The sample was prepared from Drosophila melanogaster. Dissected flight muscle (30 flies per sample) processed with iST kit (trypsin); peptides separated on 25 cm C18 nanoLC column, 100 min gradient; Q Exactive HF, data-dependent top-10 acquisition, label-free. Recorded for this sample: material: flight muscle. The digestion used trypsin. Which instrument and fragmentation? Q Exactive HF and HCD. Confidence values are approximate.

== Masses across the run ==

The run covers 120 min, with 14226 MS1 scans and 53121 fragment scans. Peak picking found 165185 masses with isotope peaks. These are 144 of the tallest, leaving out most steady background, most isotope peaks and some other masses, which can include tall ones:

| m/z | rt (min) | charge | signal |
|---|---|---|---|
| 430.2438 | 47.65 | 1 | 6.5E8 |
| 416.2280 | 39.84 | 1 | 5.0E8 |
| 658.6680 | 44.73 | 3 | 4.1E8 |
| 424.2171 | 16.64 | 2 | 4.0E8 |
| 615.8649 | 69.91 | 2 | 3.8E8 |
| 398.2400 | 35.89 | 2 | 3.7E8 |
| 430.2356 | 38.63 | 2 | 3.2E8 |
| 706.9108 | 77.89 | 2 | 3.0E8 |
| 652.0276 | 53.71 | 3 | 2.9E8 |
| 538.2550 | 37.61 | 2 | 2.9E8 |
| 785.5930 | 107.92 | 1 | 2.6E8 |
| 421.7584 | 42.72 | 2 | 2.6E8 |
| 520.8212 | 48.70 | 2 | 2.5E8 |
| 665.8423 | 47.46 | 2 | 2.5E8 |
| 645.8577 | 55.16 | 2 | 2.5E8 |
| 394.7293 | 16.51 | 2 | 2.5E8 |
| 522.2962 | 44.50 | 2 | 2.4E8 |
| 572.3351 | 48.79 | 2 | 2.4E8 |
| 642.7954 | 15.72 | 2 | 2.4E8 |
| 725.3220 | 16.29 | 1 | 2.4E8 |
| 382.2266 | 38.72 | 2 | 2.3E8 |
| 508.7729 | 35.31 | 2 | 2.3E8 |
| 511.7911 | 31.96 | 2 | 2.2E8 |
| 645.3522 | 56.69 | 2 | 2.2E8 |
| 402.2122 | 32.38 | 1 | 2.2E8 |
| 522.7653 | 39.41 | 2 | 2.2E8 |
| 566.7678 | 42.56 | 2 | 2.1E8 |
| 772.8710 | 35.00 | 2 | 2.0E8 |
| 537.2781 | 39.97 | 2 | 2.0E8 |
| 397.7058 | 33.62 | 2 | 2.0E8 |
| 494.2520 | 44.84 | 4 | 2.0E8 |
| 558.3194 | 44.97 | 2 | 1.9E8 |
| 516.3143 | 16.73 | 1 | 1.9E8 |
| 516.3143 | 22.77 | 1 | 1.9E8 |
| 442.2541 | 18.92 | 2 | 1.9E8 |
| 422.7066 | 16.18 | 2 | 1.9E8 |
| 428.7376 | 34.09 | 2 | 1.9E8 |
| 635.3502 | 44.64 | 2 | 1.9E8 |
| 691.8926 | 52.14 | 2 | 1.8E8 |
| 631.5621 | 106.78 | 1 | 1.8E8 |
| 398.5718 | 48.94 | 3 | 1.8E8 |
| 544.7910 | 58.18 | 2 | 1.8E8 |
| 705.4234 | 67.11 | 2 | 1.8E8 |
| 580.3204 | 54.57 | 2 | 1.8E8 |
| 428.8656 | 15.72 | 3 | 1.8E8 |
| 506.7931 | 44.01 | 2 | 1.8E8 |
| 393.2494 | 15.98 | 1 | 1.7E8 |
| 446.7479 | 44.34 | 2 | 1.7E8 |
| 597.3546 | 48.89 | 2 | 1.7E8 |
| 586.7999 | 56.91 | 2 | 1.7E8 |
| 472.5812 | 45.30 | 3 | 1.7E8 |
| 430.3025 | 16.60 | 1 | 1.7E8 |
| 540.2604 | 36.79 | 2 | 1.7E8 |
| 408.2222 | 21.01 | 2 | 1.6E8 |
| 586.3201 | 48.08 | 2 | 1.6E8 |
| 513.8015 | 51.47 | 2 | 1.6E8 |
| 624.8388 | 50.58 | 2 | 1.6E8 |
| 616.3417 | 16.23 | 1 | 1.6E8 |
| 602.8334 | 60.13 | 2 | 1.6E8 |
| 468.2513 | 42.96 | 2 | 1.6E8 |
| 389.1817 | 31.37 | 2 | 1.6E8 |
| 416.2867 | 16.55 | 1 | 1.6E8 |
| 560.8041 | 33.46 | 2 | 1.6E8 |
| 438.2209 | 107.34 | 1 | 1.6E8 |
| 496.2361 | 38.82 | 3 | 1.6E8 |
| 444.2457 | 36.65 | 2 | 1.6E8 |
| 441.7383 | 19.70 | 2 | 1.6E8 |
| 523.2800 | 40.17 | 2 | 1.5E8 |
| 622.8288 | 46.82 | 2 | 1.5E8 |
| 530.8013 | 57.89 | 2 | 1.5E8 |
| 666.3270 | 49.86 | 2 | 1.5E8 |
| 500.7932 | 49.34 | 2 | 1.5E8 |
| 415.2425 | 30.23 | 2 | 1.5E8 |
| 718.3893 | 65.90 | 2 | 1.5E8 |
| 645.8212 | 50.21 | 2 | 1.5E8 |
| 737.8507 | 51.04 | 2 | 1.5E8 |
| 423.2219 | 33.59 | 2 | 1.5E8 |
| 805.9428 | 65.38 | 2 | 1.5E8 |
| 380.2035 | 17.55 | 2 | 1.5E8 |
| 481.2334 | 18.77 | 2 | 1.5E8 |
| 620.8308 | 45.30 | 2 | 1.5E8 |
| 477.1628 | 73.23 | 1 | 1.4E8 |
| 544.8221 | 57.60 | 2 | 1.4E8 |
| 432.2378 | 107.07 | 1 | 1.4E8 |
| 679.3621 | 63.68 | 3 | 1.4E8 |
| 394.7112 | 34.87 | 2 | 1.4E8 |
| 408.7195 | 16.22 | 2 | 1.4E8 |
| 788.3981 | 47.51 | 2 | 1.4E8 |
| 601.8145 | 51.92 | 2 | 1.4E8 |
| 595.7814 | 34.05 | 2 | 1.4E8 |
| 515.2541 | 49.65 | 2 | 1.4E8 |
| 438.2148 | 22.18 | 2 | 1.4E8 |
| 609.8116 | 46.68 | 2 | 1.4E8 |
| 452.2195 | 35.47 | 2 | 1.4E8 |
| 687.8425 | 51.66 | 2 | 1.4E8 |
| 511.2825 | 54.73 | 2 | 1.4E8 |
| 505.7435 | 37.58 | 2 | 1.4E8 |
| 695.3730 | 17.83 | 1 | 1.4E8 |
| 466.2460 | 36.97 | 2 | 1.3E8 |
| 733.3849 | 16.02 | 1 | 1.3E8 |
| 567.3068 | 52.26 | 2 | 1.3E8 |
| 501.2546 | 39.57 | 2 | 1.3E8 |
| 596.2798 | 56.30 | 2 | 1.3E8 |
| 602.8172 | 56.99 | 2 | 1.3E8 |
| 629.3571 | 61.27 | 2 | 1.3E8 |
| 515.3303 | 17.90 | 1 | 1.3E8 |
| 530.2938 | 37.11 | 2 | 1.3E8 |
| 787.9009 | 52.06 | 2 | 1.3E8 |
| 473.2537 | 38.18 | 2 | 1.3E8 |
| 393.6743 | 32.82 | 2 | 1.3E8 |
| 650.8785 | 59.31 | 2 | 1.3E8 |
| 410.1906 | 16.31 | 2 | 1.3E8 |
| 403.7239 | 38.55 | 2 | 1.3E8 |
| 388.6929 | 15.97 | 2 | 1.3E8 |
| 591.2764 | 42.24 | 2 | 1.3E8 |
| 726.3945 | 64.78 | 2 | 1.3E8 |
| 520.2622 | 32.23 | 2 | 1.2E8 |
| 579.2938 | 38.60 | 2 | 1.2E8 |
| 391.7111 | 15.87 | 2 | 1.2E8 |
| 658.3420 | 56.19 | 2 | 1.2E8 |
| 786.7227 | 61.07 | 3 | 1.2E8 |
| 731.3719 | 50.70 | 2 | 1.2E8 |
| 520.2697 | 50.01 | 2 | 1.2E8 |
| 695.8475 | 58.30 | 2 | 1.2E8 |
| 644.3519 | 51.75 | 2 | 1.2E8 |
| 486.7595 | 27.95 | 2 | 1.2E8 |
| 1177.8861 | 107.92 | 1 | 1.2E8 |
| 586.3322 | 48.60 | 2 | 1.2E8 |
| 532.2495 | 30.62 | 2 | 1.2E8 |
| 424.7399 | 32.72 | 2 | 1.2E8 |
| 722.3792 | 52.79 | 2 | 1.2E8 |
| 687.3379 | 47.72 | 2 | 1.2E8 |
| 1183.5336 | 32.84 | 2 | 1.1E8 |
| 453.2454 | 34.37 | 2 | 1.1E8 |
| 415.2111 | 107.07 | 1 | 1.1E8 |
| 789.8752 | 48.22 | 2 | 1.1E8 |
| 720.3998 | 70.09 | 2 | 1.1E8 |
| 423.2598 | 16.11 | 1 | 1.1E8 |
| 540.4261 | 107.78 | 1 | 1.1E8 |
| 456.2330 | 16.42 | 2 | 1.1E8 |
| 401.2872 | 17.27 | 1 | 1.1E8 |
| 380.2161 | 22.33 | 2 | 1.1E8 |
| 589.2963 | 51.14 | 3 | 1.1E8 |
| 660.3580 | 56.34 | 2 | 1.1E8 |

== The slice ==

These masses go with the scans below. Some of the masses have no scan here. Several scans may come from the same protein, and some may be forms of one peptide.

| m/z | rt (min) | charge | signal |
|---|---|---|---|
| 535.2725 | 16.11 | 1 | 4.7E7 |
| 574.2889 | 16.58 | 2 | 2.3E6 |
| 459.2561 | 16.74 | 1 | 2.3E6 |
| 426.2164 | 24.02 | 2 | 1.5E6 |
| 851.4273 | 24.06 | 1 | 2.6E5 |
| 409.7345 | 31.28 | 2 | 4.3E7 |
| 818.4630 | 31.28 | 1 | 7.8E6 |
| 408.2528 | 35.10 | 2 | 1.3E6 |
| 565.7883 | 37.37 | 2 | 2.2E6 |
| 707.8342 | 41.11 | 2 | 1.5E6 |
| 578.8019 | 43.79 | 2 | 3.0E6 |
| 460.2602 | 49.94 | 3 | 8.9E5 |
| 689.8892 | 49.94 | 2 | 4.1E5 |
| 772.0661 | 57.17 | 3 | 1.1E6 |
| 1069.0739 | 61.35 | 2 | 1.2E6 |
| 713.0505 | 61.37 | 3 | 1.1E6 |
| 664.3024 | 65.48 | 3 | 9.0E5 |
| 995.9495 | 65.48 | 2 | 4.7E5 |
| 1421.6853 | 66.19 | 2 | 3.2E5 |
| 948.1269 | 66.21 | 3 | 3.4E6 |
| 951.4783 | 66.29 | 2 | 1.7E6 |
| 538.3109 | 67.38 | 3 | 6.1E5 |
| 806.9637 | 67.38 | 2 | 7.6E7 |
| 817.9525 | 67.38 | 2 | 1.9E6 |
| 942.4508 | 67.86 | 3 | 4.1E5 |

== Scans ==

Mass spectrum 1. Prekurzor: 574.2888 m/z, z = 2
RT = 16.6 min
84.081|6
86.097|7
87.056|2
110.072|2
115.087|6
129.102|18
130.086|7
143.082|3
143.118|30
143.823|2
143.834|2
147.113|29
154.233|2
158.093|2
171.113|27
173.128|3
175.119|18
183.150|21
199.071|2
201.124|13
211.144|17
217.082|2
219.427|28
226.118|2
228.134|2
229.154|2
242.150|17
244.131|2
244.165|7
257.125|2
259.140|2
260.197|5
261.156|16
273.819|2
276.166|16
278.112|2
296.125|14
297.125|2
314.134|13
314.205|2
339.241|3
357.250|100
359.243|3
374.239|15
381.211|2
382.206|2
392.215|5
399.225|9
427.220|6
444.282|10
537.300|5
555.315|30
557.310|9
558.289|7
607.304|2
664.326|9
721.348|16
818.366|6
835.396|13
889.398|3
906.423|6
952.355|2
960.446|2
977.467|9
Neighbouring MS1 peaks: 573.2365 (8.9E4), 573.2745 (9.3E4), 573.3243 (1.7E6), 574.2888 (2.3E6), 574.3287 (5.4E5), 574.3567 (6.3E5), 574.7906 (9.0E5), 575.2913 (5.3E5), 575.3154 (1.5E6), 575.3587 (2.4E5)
Putative peptide: AVAANGGGSASSAK, 99%
From: Aluminum tubes, isoform G (alt, Q960Y8)
Interpreted peaks: 84.081 is K-NH3 immonium; 87.056 is N immonium; 129.102 is y1-H2O; 130.086 is y1-NH3; 143.118 is a2; 147.113 is y1; 171.113 is b2; 201.124 is y2-NH3; 242.150 is b3; 257.125 is internal AAN; 392.215 is y4; 607.304 is y7; 664.326 is y8; 721.348 is y9; 818.366 is y10-NH3; 835.396 is y10; 889.398 is y11-NH3; 906.423 is y11; 960.446 is y12-NH3; 977.467 is y12

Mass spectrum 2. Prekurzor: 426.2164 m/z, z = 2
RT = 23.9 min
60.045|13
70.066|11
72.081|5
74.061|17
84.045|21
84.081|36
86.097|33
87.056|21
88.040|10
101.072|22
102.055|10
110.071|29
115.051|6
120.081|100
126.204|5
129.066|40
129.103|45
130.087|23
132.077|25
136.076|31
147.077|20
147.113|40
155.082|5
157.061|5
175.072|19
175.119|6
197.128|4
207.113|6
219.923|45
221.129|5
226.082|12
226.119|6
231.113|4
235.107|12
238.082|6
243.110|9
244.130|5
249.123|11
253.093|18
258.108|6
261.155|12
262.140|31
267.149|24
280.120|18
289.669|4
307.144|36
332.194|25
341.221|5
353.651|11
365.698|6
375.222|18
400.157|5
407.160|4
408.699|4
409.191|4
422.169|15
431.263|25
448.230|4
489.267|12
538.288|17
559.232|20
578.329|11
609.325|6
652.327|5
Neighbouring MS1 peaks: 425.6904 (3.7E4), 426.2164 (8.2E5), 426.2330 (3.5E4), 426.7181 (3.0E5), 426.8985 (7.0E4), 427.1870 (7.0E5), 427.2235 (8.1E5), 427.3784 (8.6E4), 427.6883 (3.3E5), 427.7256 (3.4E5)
Putative peptide: NQAYIDK, 99%
From: Aluminum tubes, isoform G (alt, Q960Y8)
Interpreted peaks: 84.045 is Q-NH3 immonium; 84.081 is K-NH3 immonium; 86.097 is L/I immonium; 87.056 is a1; 88.040 is D immonium; 101.072 is Q immonium; 129.103 is y1-H2O; 130.087 is y1-NH3; 136.076 is Y immonium; 147.113 is y1; 226.082 is b2-NH3; 243.110 is b2; 244.130 is y2-H2O; 262.140 is y2; 375.222 is y3; 538.288 is y4; 609.325 is y5

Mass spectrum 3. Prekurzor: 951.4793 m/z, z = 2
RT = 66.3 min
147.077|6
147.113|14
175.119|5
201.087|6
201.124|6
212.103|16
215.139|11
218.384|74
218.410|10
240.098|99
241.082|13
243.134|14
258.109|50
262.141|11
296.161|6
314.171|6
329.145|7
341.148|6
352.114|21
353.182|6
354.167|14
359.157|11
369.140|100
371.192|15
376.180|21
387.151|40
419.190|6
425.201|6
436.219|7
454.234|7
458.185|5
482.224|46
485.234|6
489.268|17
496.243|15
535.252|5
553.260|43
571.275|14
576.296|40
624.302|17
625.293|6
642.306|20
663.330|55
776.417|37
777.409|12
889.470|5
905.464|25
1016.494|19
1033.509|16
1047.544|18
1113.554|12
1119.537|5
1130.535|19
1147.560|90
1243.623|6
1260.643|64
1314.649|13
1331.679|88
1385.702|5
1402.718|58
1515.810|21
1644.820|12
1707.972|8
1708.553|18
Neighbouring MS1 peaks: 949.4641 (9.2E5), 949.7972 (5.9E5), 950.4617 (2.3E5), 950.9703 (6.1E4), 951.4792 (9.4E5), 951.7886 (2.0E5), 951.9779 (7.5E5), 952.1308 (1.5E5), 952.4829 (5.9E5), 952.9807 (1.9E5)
Putative peptide: EQELAALNQELSSLNDK, 99%
From: Aluminum tubes, isoform G (alt, Q960Y8)
Interpreted peaks: 147.113 is y1; 201.124 is internal LS; 215.139 is internal EL-CO; 240.098 is b2-H2O; 241.082 is b2-NH3; 243.134 is internal EL; 258.109 is b2; 262.141 is y2; 296.161 is internal ELA-H2O; 314.171 is internal ELA; 353.182 is internal QEL-H2O; 359.157 is a3; 369.140 is b3-H2O; 371.192 is internal QEL; 376.180 is y3; 387.151 is b3; 482.224 is b4-H2O; 485.234 is internal LNQE; 489.268 is y4; 553.260 is b5-H2O; 571.275 is b5; 576.296 is y5; 624.302 is b6-H2O; 625.293 is b6-NH3; 642.306 is b6; 663.330 is y6; 776.417 is y7; 905.464 is y8; 1016.494 is y9-NH3; 1033.509 is y9; 1130.535 is y10-NH3; 1147.560 is y10; 1243.623 is y11-NH3; 1260.643 is y11; 1314.649 is y12-NH3; 1331.679 is y12; 1385.702 is y13-NH3; 1402.718 is y13; 1515.810 is y14; 1644.820 is y15

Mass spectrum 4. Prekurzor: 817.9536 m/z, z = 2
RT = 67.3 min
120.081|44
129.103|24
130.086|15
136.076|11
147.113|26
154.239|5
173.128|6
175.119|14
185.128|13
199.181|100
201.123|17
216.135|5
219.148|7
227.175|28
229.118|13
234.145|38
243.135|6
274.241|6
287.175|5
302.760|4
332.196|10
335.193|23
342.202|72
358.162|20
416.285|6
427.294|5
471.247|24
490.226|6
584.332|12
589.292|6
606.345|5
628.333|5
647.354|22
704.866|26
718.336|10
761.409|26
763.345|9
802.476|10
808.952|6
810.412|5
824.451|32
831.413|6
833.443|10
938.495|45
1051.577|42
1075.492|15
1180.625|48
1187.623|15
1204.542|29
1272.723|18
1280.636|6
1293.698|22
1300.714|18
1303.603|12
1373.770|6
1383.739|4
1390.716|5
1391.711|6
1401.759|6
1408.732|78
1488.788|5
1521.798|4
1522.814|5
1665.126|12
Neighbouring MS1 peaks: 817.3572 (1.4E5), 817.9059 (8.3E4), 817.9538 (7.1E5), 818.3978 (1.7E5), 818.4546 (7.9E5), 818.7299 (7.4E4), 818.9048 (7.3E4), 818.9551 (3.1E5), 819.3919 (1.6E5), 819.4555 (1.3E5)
Putative peptide: unassigned

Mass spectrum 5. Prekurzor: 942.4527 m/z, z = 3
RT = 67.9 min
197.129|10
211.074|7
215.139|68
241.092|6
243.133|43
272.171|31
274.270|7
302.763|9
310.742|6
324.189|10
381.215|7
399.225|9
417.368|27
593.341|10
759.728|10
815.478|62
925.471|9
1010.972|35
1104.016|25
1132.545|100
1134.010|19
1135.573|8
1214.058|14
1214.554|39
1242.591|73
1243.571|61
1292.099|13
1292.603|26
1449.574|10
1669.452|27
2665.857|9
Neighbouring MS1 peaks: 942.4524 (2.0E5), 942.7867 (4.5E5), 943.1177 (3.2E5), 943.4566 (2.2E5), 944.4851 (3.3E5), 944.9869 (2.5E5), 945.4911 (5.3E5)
Putative peptide: EIVGYGWN[Ammonia-loss]GTAC[Carbamidomethyl]YADRVDYPLPAVR, 35%
From: Cytochrome c oxidase subunit 4 (COX4, Q9VIQ8), if the peptide is right
Interpreted peaks: 215.139 is a2; 243.133 is b2; 324.189 is b3-H2O; 381.215 is b4-H2O; 399.225 is b4; 593.341 is y10++; 815.478 is y7; 1010.972 is y18++; 1104.016 is y19++; 1132.545 is y20++; 1214.058 is y21++; 1242.591 is y22++; 1292.099 is y23++; 1292.603 is y23++ iso1

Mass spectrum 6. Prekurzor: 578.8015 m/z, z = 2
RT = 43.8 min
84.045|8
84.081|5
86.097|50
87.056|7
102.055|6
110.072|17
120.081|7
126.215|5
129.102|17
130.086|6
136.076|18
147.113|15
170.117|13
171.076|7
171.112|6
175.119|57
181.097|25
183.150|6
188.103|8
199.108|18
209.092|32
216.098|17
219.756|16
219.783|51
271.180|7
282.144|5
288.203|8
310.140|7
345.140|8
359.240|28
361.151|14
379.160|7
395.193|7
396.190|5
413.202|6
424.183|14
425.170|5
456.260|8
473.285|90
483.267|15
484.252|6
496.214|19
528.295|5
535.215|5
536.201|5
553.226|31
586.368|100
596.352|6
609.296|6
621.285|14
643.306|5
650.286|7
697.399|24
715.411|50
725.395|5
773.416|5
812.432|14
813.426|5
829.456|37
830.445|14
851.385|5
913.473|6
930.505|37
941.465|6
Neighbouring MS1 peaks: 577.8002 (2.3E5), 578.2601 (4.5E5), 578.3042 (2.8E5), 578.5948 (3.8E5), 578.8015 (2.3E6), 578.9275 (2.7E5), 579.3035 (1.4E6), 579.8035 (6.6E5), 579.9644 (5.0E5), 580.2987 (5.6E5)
Putative peptide: EPTNEINALR, 99%
From: Cytochrome c oxidase subunit 4 (COX4, Q9VIQ8)
Interpreted peaks: 84.045 is E-H2O immonium; 86.097 is L/I immonium; 87.056 is N immonium; 102.055 is a1; 175.119 is y1; 188.103 is internal TN-CO; 199.108 is a2; 209.092 is b2-H2O; 216.098 is internal TN; 271.180 is y2-NH3; 288.203 is y2; 310.140 is b3-H2O; 345.140 is internal TNE; 359.240 is y3; 424.183 is b4-H2O; 425.170 is b4-NH3; 456.260 is y4-NH3; 473.285 is y4; 553.226 is b5-H2O; 586.368 is y5; 697.399 is y6-H2O; 715.411 is y6; 812.432 is y7-NH3; 829.456 is y7; 851.385 is b8-H2O; 913.473 is y8-NH3; 930.505 is y8

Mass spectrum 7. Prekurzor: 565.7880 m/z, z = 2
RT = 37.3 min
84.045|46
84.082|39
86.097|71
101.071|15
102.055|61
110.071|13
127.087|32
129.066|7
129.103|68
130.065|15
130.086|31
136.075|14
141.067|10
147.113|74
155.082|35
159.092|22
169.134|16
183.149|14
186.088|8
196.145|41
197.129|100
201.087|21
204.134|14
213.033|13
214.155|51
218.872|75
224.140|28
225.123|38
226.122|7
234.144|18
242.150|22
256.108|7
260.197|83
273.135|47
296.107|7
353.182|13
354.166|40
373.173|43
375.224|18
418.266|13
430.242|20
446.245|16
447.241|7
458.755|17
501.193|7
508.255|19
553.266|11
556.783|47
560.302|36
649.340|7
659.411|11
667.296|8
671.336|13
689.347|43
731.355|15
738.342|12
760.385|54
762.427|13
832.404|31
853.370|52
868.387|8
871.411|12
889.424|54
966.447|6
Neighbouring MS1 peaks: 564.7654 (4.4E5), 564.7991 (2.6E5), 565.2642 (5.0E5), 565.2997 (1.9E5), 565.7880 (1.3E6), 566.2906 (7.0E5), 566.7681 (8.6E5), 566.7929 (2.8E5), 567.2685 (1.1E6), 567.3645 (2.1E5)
Putative peptide: QLEAENADLK, 99%
From: Aluminum tubes, isoform G (alt, Q960Y8)
Interpreted peaks: 84.045 is E-H2O immonium; 84.082 is K-NH3 immonium; 86.097 is L/I immonium; 101.071 is a1; 102.055 is E immonium; 129.103 is y1-H2O; 130.086 is y1-NH3; 147.113 is y1; 186.088 is internal NA; 201.087 is internal EA; 214.155 is a2; 224.140 is b2-H2O; 225.123 is b2-NH3; 242.150 is b2; 260.197 is y2; 353.182 is b3-H2O; 354.166 is b3-NH3; 375.224 is y3; 553.266 is b5-H2O; 556.783 is precursor-H2O++; 560.302 is y5; 671.336 is y6-H2O; 689.347 is y6; 738.342 is b7-H2O; 760.385 is y7; 853.370 is b8-H2O; 871.411 is y8-H2O; 889.424 is y8; 966.447 is b9-H2O

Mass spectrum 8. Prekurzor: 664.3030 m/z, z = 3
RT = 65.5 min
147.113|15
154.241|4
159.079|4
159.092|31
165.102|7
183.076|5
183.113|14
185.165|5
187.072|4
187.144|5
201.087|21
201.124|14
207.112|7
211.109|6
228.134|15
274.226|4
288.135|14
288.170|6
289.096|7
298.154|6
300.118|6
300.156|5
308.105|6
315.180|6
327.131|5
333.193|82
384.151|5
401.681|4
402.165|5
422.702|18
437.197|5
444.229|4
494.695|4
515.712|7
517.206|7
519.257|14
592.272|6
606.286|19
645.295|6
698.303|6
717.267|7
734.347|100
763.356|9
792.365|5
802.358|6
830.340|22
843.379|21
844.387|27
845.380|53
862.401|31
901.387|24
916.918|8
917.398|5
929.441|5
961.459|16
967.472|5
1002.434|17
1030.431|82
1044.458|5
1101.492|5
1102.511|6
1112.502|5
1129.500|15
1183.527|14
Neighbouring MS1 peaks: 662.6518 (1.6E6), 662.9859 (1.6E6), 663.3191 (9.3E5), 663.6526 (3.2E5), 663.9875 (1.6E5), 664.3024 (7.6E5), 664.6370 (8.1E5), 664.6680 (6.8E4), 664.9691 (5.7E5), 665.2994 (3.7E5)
Putative peptide: ASFC[Carbamidomethyl]QTIAEVQAGSGEWK with a sodium ion in place of a proton (+21.982 Da) (unlocalised), 90%
From: Cytochrome c oxidase subunit 4 (COX4, Q9VIQ8)
Interpreted peaks: 147.113 is y1; 159.079 is b2; 159.092 is W immonium; 187.072 is internal GE; 228.134 is internal VQ; 288.135 is b3-H2O; 289.096 is internal C[Carbamidomethyl]Q; 308.105 is internal FC[Carbamidomethyl]; 315.180 is y2-H2O; 333.193 is y2; 422.702 is y8-H2O++; 444.229 is y3-H2O; 519.257 is y4; 592.272 is y11++; 606.286 is y5; 645.295 is y6-H2O; 734.347 is y7; 763.356 is y14++; 843.379 is y15++; 844.387 is y8-H2O; 845.380 is y8-NH3; 862.401 is y8; 916.918 is y16++; 961.459 is y9; 1002.434 is a9; 1030.431 is b9; 1112.502 is y10; 1129.500 is b10; 1183.527 is y11

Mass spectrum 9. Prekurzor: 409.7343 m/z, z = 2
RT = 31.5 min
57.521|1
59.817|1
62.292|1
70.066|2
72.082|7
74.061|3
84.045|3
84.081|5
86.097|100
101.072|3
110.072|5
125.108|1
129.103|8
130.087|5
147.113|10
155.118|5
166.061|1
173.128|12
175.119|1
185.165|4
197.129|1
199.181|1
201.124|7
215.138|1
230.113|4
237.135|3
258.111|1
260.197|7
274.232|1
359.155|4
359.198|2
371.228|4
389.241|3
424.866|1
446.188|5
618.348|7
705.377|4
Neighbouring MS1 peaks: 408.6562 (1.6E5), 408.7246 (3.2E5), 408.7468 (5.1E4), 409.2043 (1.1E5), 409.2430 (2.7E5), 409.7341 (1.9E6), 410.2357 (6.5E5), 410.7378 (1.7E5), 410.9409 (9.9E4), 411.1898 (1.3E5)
Putative peptide: LSTQEIK, 99%
From: Cytochrome c oxidase subunit 4 (COX4, Q9VIQ8)
Interpreted peaks: 74.061 is T immonium; 84.045 is E-H2O immonium; 84.081 is K-NH3 immonium; 86.097 is L/I immonium; 101.072 is Q immonium; 129.103 is y1-H2O; 130.087 is y1-NH3; 147.113 is y1; 173.128 is a2; 201.124 is b2; 230.113 is internal TQ; 258.111 is internal QE; 260.197 is y2; 359.155 is internal TQE; 371.228 is y3-H2O; 389.241 is y3; 446.188 is internal STQE; 618.348 is y5; 705.377 is y6

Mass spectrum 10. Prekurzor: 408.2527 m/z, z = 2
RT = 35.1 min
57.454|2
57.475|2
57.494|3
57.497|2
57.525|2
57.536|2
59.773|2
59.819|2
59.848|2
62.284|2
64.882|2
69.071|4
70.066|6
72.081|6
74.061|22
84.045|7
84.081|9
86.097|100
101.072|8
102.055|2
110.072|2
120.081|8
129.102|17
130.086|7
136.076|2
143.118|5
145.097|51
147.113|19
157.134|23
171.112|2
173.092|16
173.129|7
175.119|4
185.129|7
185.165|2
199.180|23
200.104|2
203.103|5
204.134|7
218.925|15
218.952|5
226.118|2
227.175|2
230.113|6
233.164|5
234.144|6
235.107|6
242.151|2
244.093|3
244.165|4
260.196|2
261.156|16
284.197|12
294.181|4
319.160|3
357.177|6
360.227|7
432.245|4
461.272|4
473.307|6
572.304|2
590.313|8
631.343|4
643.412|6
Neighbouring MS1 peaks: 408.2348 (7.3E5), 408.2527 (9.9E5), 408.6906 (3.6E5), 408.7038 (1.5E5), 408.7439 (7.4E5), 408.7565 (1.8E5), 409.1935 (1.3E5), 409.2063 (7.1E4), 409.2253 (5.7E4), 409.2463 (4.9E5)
Putative peptide: TAGILVNK, 99%
From: Aluminum tubes, isoform G (alt, Q960Y8)
Interpreted peaks: 72.081 is V immonium; 74.061 is a1; 84.081 is K-NH3 immonium; 86.097 is L/I immonium; 129.102 is y1-H2O; 130.086 is y1-NH3; 143.118 is internal GI-CO; 145.097 is a2; 147.113 is y1; 171.112 is internal GI; 173.092 is b2; 199.180 is internal IL-CO; 227.175 is internal IL; 230.113 is b3; 242.151 is internal AGI; 261.156 is y2; 284.197 is internal GIL; 360.227 is y3; 473.307 is y4; 643.412 is y6

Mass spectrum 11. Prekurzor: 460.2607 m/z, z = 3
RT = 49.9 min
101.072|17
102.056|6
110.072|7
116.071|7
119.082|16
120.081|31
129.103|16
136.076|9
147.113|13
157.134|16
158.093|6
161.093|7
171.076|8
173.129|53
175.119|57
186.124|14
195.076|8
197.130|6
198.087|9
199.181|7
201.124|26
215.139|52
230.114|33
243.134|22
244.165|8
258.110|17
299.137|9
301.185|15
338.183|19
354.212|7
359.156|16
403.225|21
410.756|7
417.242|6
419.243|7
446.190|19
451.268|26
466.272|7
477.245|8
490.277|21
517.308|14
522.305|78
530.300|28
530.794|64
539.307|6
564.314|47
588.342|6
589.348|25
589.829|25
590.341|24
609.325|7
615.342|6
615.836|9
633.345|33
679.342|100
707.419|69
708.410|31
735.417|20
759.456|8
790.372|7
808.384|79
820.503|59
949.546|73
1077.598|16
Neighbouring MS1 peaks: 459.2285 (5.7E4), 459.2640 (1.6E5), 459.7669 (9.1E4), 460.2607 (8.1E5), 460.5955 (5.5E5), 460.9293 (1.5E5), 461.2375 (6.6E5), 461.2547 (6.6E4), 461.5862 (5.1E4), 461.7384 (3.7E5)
Against scan 9, the neutral mass is about 560.31 Da heavier. The peaks in common include that scan's b2. Shifted by that mass: that scan's y1 to 707.419 (y5 here), y2 to 820.503 (y6 here), y3 to 949.546 (y7 here).
Putative peptide: LSTQEIK[Carbamidomethyl]ALYR, 90%
From: Cytochrome c oxidase subunit 4 (COX4, Q9VIQ8)
Interpreted peaks: 101.072 is Q immonium; 102.056 is E immonium; 136.076 is Y immonium; 158.093 is y1-NH3; 173.129 is a2; 175.119 is y1; 201.124 is b2; 215.139 is internal EI-CO; 230.114 is internal TQ; 243.134 is internal EI; 258.110 is internal QE; 338.183 is y2; 354.212 is y5++; 359.156 is internal TQE; 410.756 is y6++; 446.190 is internal STQE; 451.268 is y3; 466.272 is y7-H2O++; 522.305 is y4; 530.300 is y8-H2O++; 530.794 is y8-NH3++; 539.307 is y8++; 589.829 is y9++; 633.345 is y10++; 707.419 is y5; 820.503 is y6; 949.546 is y7; 1077.598 is y8

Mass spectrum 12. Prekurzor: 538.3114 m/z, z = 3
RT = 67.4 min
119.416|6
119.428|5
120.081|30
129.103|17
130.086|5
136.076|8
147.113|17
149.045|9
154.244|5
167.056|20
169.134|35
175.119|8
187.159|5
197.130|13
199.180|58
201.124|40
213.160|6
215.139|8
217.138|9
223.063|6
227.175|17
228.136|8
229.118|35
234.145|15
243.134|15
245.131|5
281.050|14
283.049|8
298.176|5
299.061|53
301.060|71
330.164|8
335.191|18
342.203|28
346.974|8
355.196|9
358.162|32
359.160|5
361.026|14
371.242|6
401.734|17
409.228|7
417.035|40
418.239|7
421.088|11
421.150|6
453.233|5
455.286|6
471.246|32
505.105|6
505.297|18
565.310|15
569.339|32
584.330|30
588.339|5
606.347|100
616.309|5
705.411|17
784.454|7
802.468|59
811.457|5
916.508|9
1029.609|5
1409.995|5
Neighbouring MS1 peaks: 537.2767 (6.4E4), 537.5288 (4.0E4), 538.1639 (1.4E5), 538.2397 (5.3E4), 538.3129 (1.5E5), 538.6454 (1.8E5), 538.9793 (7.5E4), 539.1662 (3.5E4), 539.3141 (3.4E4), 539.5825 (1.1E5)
Putative peptide: IIDLEINPVTGLTSK, 99%
From: Cytochrome c oxidase subunit 4 (COX4, Q9VIQ8)
Interpreted peaks: 129.103 is y1-H2O; 130.086 is y1-NH3; 147.113 is y1; 199.180 is a2; 227.175 is b2; 234.145 is y2; 298.176 is internal PVT; 335.191 is y3; 342.203 is b3; 355.196 is internal PVTG; 358.162 is internal DLE; 401.734 is y8++; 455.286 is b4; 471.246 is internal IDLE; 505.297 is y5; 584.330 is b5; 588.339 is y6-H2O; 606.347 is y6; 705.411 is y7; 784.454 is y8-H2O; 802.468 is y8; 811.457 is b7; 916.508 is y9

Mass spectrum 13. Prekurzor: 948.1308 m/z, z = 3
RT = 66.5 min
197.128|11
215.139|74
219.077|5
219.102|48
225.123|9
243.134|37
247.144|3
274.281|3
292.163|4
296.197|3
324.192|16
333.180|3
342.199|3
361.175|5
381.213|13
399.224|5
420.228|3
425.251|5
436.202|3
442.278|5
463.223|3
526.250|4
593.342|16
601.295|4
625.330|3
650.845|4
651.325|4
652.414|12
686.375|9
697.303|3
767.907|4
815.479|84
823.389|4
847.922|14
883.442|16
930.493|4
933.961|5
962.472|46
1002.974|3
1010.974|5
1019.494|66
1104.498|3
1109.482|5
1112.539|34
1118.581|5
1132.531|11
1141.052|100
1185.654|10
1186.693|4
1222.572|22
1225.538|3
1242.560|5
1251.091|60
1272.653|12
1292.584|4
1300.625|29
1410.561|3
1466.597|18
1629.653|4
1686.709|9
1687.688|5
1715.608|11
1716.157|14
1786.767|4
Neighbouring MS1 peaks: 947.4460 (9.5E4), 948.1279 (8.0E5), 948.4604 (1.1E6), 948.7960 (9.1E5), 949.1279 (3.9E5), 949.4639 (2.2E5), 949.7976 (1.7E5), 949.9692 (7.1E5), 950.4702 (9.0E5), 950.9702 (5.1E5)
Putative peptide: EIVGYGWNGTAC[Carbamidomethyl]YADRVDYPLPAVR, 99%
From: Cytochrome c oxidase subunit 4 (COX4, Q9VIQ8)
Interpreted peaks: 215.139 is a2; 225.123 is b2-H2O; 243.134 is b2; 324.192 is b3-H2O; 342.199 is b3; 381.213 is b4-H2O; 399.224 is b4; 425.251 is y4-NH3; 442.278 is y4; 593.342 is y10++; 601.295 is b6-H2O; 652.414 is y6; 686.375 is y12++; 767.907 is y13++; 815.479 is y7; 847.922 is y14++; 883.442 is y15++; 930.493 is y8; 933.961 is y16++; 962.472 is y17++; 1010.974 is y18-NH3++; 1019.494 is y18++; 1112.539 is y19++; 1132.531 is y20-NH3++; 1141.052 is y20++; 1222.572 is y21++; 1242.560 is y22-NH3++; 1251.091 is y22++; 1300.625 is y23++

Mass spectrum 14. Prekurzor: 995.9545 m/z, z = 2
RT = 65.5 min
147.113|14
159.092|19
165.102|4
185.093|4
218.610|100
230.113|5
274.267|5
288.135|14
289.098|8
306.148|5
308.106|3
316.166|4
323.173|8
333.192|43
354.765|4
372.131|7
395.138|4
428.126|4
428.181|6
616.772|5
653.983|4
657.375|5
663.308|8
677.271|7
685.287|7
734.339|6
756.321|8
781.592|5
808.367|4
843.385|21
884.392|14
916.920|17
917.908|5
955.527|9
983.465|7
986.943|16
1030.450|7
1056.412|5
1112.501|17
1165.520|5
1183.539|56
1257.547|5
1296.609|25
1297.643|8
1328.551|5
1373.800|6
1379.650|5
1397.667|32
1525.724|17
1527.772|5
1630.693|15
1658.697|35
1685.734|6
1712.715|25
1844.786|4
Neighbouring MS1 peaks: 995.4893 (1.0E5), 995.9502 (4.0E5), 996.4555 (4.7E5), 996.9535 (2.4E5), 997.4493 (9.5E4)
Same neutral mass as scan 8, in a different charge state and at about the same time. A modification may sit on another residue here, which would move the fragments between the two sites. Recurring here: scan 8's y1, y2, y10, y11, y15++ and y16++.
Putative peptide: ASFC[Carbamidomethyl]QTIAEVQAGSGEWK, carrying a sodium ion in place of a proton (+21.982 Da) at an undetermined site, 90%
From: Cytochrome c oxidase subunit 4 (COX4, Q9VIQ8)
Interpreted peaks: 147.113 is y1; 159.092 is W immonium; 230.113 is internal QT; 288.135 is b3-H2O; 289.098 is internal C[Carbamidomethyl]Q; 306.148 is b3; 308.106 is internal FC[Carbamidomethyl]; 316.166 is y2-NH3; 333.192 is y2; 395.138 is internal SFC[Carbamidomethyl]; 677.271 is b6-H2O; 685.287 is y6; 756.321 is y7; 808.367 is b7; 843.385 is y15++; 884.392 is y8; 916.920 is y16++; 983.465 is y9; 986.943 is precursor-H2O++; 1112.501 is y10; 1165.520 is y11-H2O; 1183.539 is y11; 1296.609 is y12; 1379.650 is y13-H2O; 1397.667 is y13; 1525.724 is y14; 1658.697 is b16; 1685.734 is y15; 1844.786 is b17

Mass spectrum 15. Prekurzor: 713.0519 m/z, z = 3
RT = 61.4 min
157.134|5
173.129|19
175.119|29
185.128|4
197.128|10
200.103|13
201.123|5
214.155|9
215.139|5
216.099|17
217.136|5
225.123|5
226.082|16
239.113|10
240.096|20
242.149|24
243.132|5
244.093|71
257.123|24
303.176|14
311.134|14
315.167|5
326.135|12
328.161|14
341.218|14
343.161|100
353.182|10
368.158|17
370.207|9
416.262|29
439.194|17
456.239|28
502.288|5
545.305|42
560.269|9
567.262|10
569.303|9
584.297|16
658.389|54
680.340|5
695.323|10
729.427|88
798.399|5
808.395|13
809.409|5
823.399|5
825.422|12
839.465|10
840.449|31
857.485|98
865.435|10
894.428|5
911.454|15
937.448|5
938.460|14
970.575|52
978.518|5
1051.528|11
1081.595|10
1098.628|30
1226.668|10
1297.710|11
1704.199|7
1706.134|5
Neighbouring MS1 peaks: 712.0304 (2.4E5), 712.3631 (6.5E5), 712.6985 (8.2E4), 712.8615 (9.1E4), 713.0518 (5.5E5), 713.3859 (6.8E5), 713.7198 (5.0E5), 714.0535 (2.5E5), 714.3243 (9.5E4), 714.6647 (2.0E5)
Putative peptide: NEVIQQQAQQLQALELQR, 99%
From: Aluminum tubes, isoform G (alt, Q960Y8)
Interpreted peaks: 157.134 is internal AL-CO; 175.119 is y1; 185.128 is internal AL; 200.103 is internal QA; 214.155 is internal IQ-CO; 215.139 is internal LE-CO; 216.099 is a2; 225.123 is internal LE-H2O; 226.082 is b2-H2O; 242.149 is internal IQ; 243.132 is internal LE; 244.093 is b2; 257.123 is internal QQ; 303.176 is y2; 315.167 is a3; 326.135 is b3-NH3; 328.161 is internal QQA; 341.218 is internal VIQ; 343.161 is b3; 370.207 is internal IQQ; 416.262 is y3; 545.305 is y4; 658.389 is y5; 729.427 is y6; 823.399 is b7-NH3; 840.449 is y7-NH3; 857.485 is y7; 894.428 is b8-NH3; 911.454 is b8; 970.575 is y8; 1081.595 is y9-NH3; 1098.628 is y9

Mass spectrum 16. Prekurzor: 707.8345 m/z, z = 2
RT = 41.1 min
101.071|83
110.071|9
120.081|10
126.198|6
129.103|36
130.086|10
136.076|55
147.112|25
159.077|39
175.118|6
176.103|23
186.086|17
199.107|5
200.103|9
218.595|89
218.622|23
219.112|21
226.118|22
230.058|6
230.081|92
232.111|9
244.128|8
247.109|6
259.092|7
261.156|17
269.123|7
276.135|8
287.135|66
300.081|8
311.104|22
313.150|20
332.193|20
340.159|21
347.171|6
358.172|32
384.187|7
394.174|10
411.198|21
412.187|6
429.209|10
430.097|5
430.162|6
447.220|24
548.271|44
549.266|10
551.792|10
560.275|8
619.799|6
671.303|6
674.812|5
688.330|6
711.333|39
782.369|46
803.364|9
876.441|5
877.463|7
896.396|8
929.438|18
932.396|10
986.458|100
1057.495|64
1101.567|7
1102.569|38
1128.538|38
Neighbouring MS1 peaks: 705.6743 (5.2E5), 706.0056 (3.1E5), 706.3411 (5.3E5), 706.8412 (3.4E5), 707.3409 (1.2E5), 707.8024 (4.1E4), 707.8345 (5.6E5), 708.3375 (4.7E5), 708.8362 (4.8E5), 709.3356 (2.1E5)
Putative peptide: TGQAAGFAYTDANK, 99%
From: Cytochrome c-2 (Cyt-c-p, P84029)
Interpreted peaks: 101.071 is Q immonium; 120.081 is F immonium; 129.103 is y1-H2O; 130.086 is y1-NH3; 136.076 is Y immonium; 147.112 is y1; 159.077 is b2; 186.086 is internal GQ; 200.103 is internal QA; 219.112 is internal FA; 244.128 is y2-NH3; 261.156 is y2; 269.123 is b3-H2O; 276.135 is internal AGF; 287.135 is b3; 332.193 is y3; 340.159 is b4-H2O; 347.171 is internal AAGF; 358.172 is b4; 411.198 is b5-H2O; 412.187 is b5-NH3; 429.209 is b5; 447.220 is y4; 548.271 is y5; 619.799 is y12-H2O++; 711.333 is y6; 782.369 is y7; 929.438 is y8; 986.458 is y9; 1057.495 is y10; 1128.538 is y11

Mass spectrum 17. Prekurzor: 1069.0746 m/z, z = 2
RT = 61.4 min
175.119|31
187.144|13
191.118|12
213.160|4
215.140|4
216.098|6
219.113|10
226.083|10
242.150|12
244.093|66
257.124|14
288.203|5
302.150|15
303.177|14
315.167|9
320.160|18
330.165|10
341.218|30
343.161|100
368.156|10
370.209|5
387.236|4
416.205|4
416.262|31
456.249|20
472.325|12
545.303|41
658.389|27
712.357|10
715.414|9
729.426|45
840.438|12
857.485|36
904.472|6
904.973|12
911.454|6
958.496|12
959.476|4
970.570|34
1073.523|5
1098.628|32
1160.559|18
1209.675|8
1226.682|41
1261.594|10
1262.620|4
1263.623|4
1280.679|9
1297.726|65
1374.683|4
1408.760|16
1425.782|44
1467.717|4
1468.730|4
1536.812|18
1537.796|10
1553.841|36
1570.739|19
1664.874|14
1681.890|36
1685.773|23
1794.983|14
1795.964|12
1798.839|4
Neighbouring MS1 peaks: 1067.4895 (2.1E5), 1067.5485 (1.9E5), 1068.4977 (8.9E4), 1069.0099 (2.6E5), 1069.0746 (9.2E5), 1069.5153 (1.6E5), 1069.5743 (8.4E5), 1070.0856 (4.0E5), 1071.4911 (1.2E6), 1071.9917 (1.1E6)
The same neutral mass as scan 15, at another charge and at about the same time. Shared peaks include scan 15's y2, y3, y4, y5, y6, y7, y8 and y9.
Putative peptide: NEVIQQQAQQLQALELQR, 99%
From: Aluminum tubes, isoform G (alt, Q960Y8)
Interpreted peaks: 175.119 is y1; 213.160 is internal VI; 216.098 is a2; 226.083 is b2-H2O; 242.150 is internal IQ; 244.093 is b2; 257.124 is internal QQ; 303.177 is y2; 315.167 is a3; 341.218 is internal VIQ; 343.161 is b3; 370.209 is internal IQQ; 416.262 is y3; 456.249 is b4; 545.303 is y4; 658.389 is y5; 712.357 is b6; 729.426 is y6; 857.485 is y7; 911.454 is b8; 970.570 is y8; 1098.628 is y9; 1226.682 is y10; 1263.623 is b11-NH3; 1297.726 is y11; 1408.760 is y12-NH3; 1425.782 is y12; 1536.812 is y13-NH3; 1553.841 is y13; 1664.874 is y14-NH3; 1681.890 is y14; 1794.983 is y15

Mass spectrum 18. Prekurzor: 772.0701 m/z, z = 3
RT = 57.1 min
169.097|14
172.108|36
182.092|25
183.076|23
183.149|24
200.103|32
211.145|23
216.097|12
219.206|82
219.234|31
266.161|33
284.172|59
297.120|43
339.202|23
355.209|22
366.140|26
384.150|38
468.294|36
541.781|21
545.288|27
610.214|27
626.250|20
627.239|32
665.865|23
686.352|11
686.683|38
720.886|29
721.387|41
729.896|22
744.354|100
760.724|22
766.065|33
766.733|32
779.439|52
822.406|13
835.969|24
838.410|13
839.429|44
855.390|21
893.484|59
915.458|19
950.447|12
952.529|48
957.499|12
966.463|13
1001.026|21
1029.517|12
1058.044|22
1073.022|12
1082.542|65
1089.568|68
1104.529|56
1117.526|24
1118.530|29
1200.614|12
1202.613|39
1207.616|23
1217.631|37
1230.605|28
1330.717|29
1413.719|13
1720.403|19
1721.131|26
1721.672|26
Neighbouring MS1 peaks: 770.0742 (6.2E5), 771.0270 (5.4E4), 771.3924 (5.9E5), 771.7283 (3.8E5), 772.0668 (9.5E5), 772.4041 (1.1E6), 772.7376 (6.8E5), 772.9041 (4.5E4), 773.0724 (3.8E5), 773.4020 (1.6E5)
Putative peptide: QANSQDLVQLQHLQQDLAHK, 99%
From: Aluminum tubes, isoform G (alt, Q960Y8)
Interpreted peaks: 172.108 is a2; 182.092 is b2-H2O; 183.076 is b2-NH3; 200.103 is b2; 216.097 is internal SQ; 266.161 is y2-H2O; 284.172 is y2; 297.120 is b3-NH3; 355.209 is y3; 384.150 is b4-NH3; 468.294 is y4; 545.288 is y9++; 626.250 is b6-H2O; 627.239 is b6-NH3; 665.865 is y11++; 720.886 is y12-H2O++; 721.387 is y12-NH3++; 729.896 is y12++; 766.065 is precursor-H2O+++; 779.439 is y13++; 822.406 is y7-NH3; 835.969 is y14++; 838.410 is b8-H2O; 839.429 is y7; 893.484 is y15++; 915.458 is b16-NH3++; 952.529 is y8; 957.499 is y16++; 966.463 is b9-H2O; 1001.026 is y17++; 1058.044 is y18++; 1089.568 is y9; 1200.614 is y10-NH3; 1207.616 is b11-H2O; 1217.631 is y10; 1330.717 is y11

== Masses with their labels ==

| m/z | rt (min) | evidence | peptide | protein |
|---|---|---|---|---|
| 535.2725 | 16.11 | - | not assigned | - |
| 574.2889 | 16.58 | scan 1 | AVAANGGGSASSAK | alt |
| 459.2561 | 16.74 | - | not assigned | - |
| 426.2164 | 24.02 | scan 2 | NQAYIDK | alt |
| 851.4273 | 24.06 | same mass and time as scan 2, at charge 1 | NQAYIDK | alt |
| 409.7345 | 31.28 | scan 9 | LSTQEIK | COX4 |
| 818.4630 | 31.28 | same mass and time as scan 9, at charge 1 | LSTQEIK | COX4 |
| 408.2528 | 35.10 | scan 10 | TAGILVNK | alt |
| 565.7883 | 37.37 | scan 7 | QLEAENADLK | alt |
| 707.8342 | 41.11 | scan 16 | TGQAAGFAYTDANK | Cyt-c-p |
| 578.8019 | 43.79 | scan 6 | EPTNEINALR | COX4 |
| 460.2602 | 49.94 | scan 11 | LSTQEIK[Carbamidomethyl]ALYR | COX4 |
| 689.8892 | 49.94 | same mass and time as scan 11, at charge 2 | LSTQEIK[Carbamidomethyl]ALYR | COX4 |
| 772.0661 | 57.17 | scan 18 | QANSQDLVQLQHLQQDLAHK | alt |
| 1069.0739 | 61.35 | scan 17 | NEVIQQQAQQLQALELQR | alt |
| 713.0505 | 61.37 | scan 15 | NEVIQQQAQQLQALELQR | alt |
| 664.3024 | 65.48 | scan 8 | ASFC[Carbamidomethyl]QTIAEVQAGSGEWK with a sodium ion in place of a proton (+21.982 Da); the site is not settled | COX4 |
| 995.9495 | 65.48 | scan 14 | ASFC[Carbamidomethyl]QTIAEVQAGSGEWK and a sodium ion in place of a proton (+21.982 Da), position not fixed by the fragments | COX4 |
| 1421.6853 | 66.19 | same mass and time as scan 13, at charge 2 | EIVGYGWNGTAC[Carbamidomethyl]YADRVDYPLPAVR | COX4 |
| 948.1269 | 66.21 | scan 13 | EIVGYGWNGTAC[Carbamidomethyl]YADRVDYPLPAVR | COX4 |
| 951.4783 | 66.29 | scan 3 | EQELAALNQELSSLNDK | alt |
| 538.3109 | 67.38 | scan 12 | IIDLEINPVTGLTSK | COX4 |
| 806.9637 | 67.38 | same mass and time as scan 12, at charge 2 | IIDLEINPVTGLTSK | COX4 |
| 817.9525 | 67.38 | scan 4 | not assigned | - |
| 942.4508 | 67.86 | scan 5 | EIVGYGWN[Ammonia-loss]GTAC[Carbamidomethyl]YADRVDYPLPAVR (only a guess) | COX4, if the peptide is right |

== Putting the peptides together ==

- Scans 1, 2, 3, 7, 10, 15, 17 and 18: 7 peptides of Aluminum tubes, isoform G (alt, Q960Y8). These scans cover residues 157-164, 392-398, 403-419, 435-454, 473-490, 509-518 and 694-707 of its 874 residues.
- Scans 6, 8, 9, 11, 12, 13 and 14: 6 peptides of Cytochrome c oxidase subunit 4 (COX4, Q9VIQ8). These scans cover residues 40-64, 67-76, 86-114 and 158-172 of its 182 residues. Scan 5 may belong here too.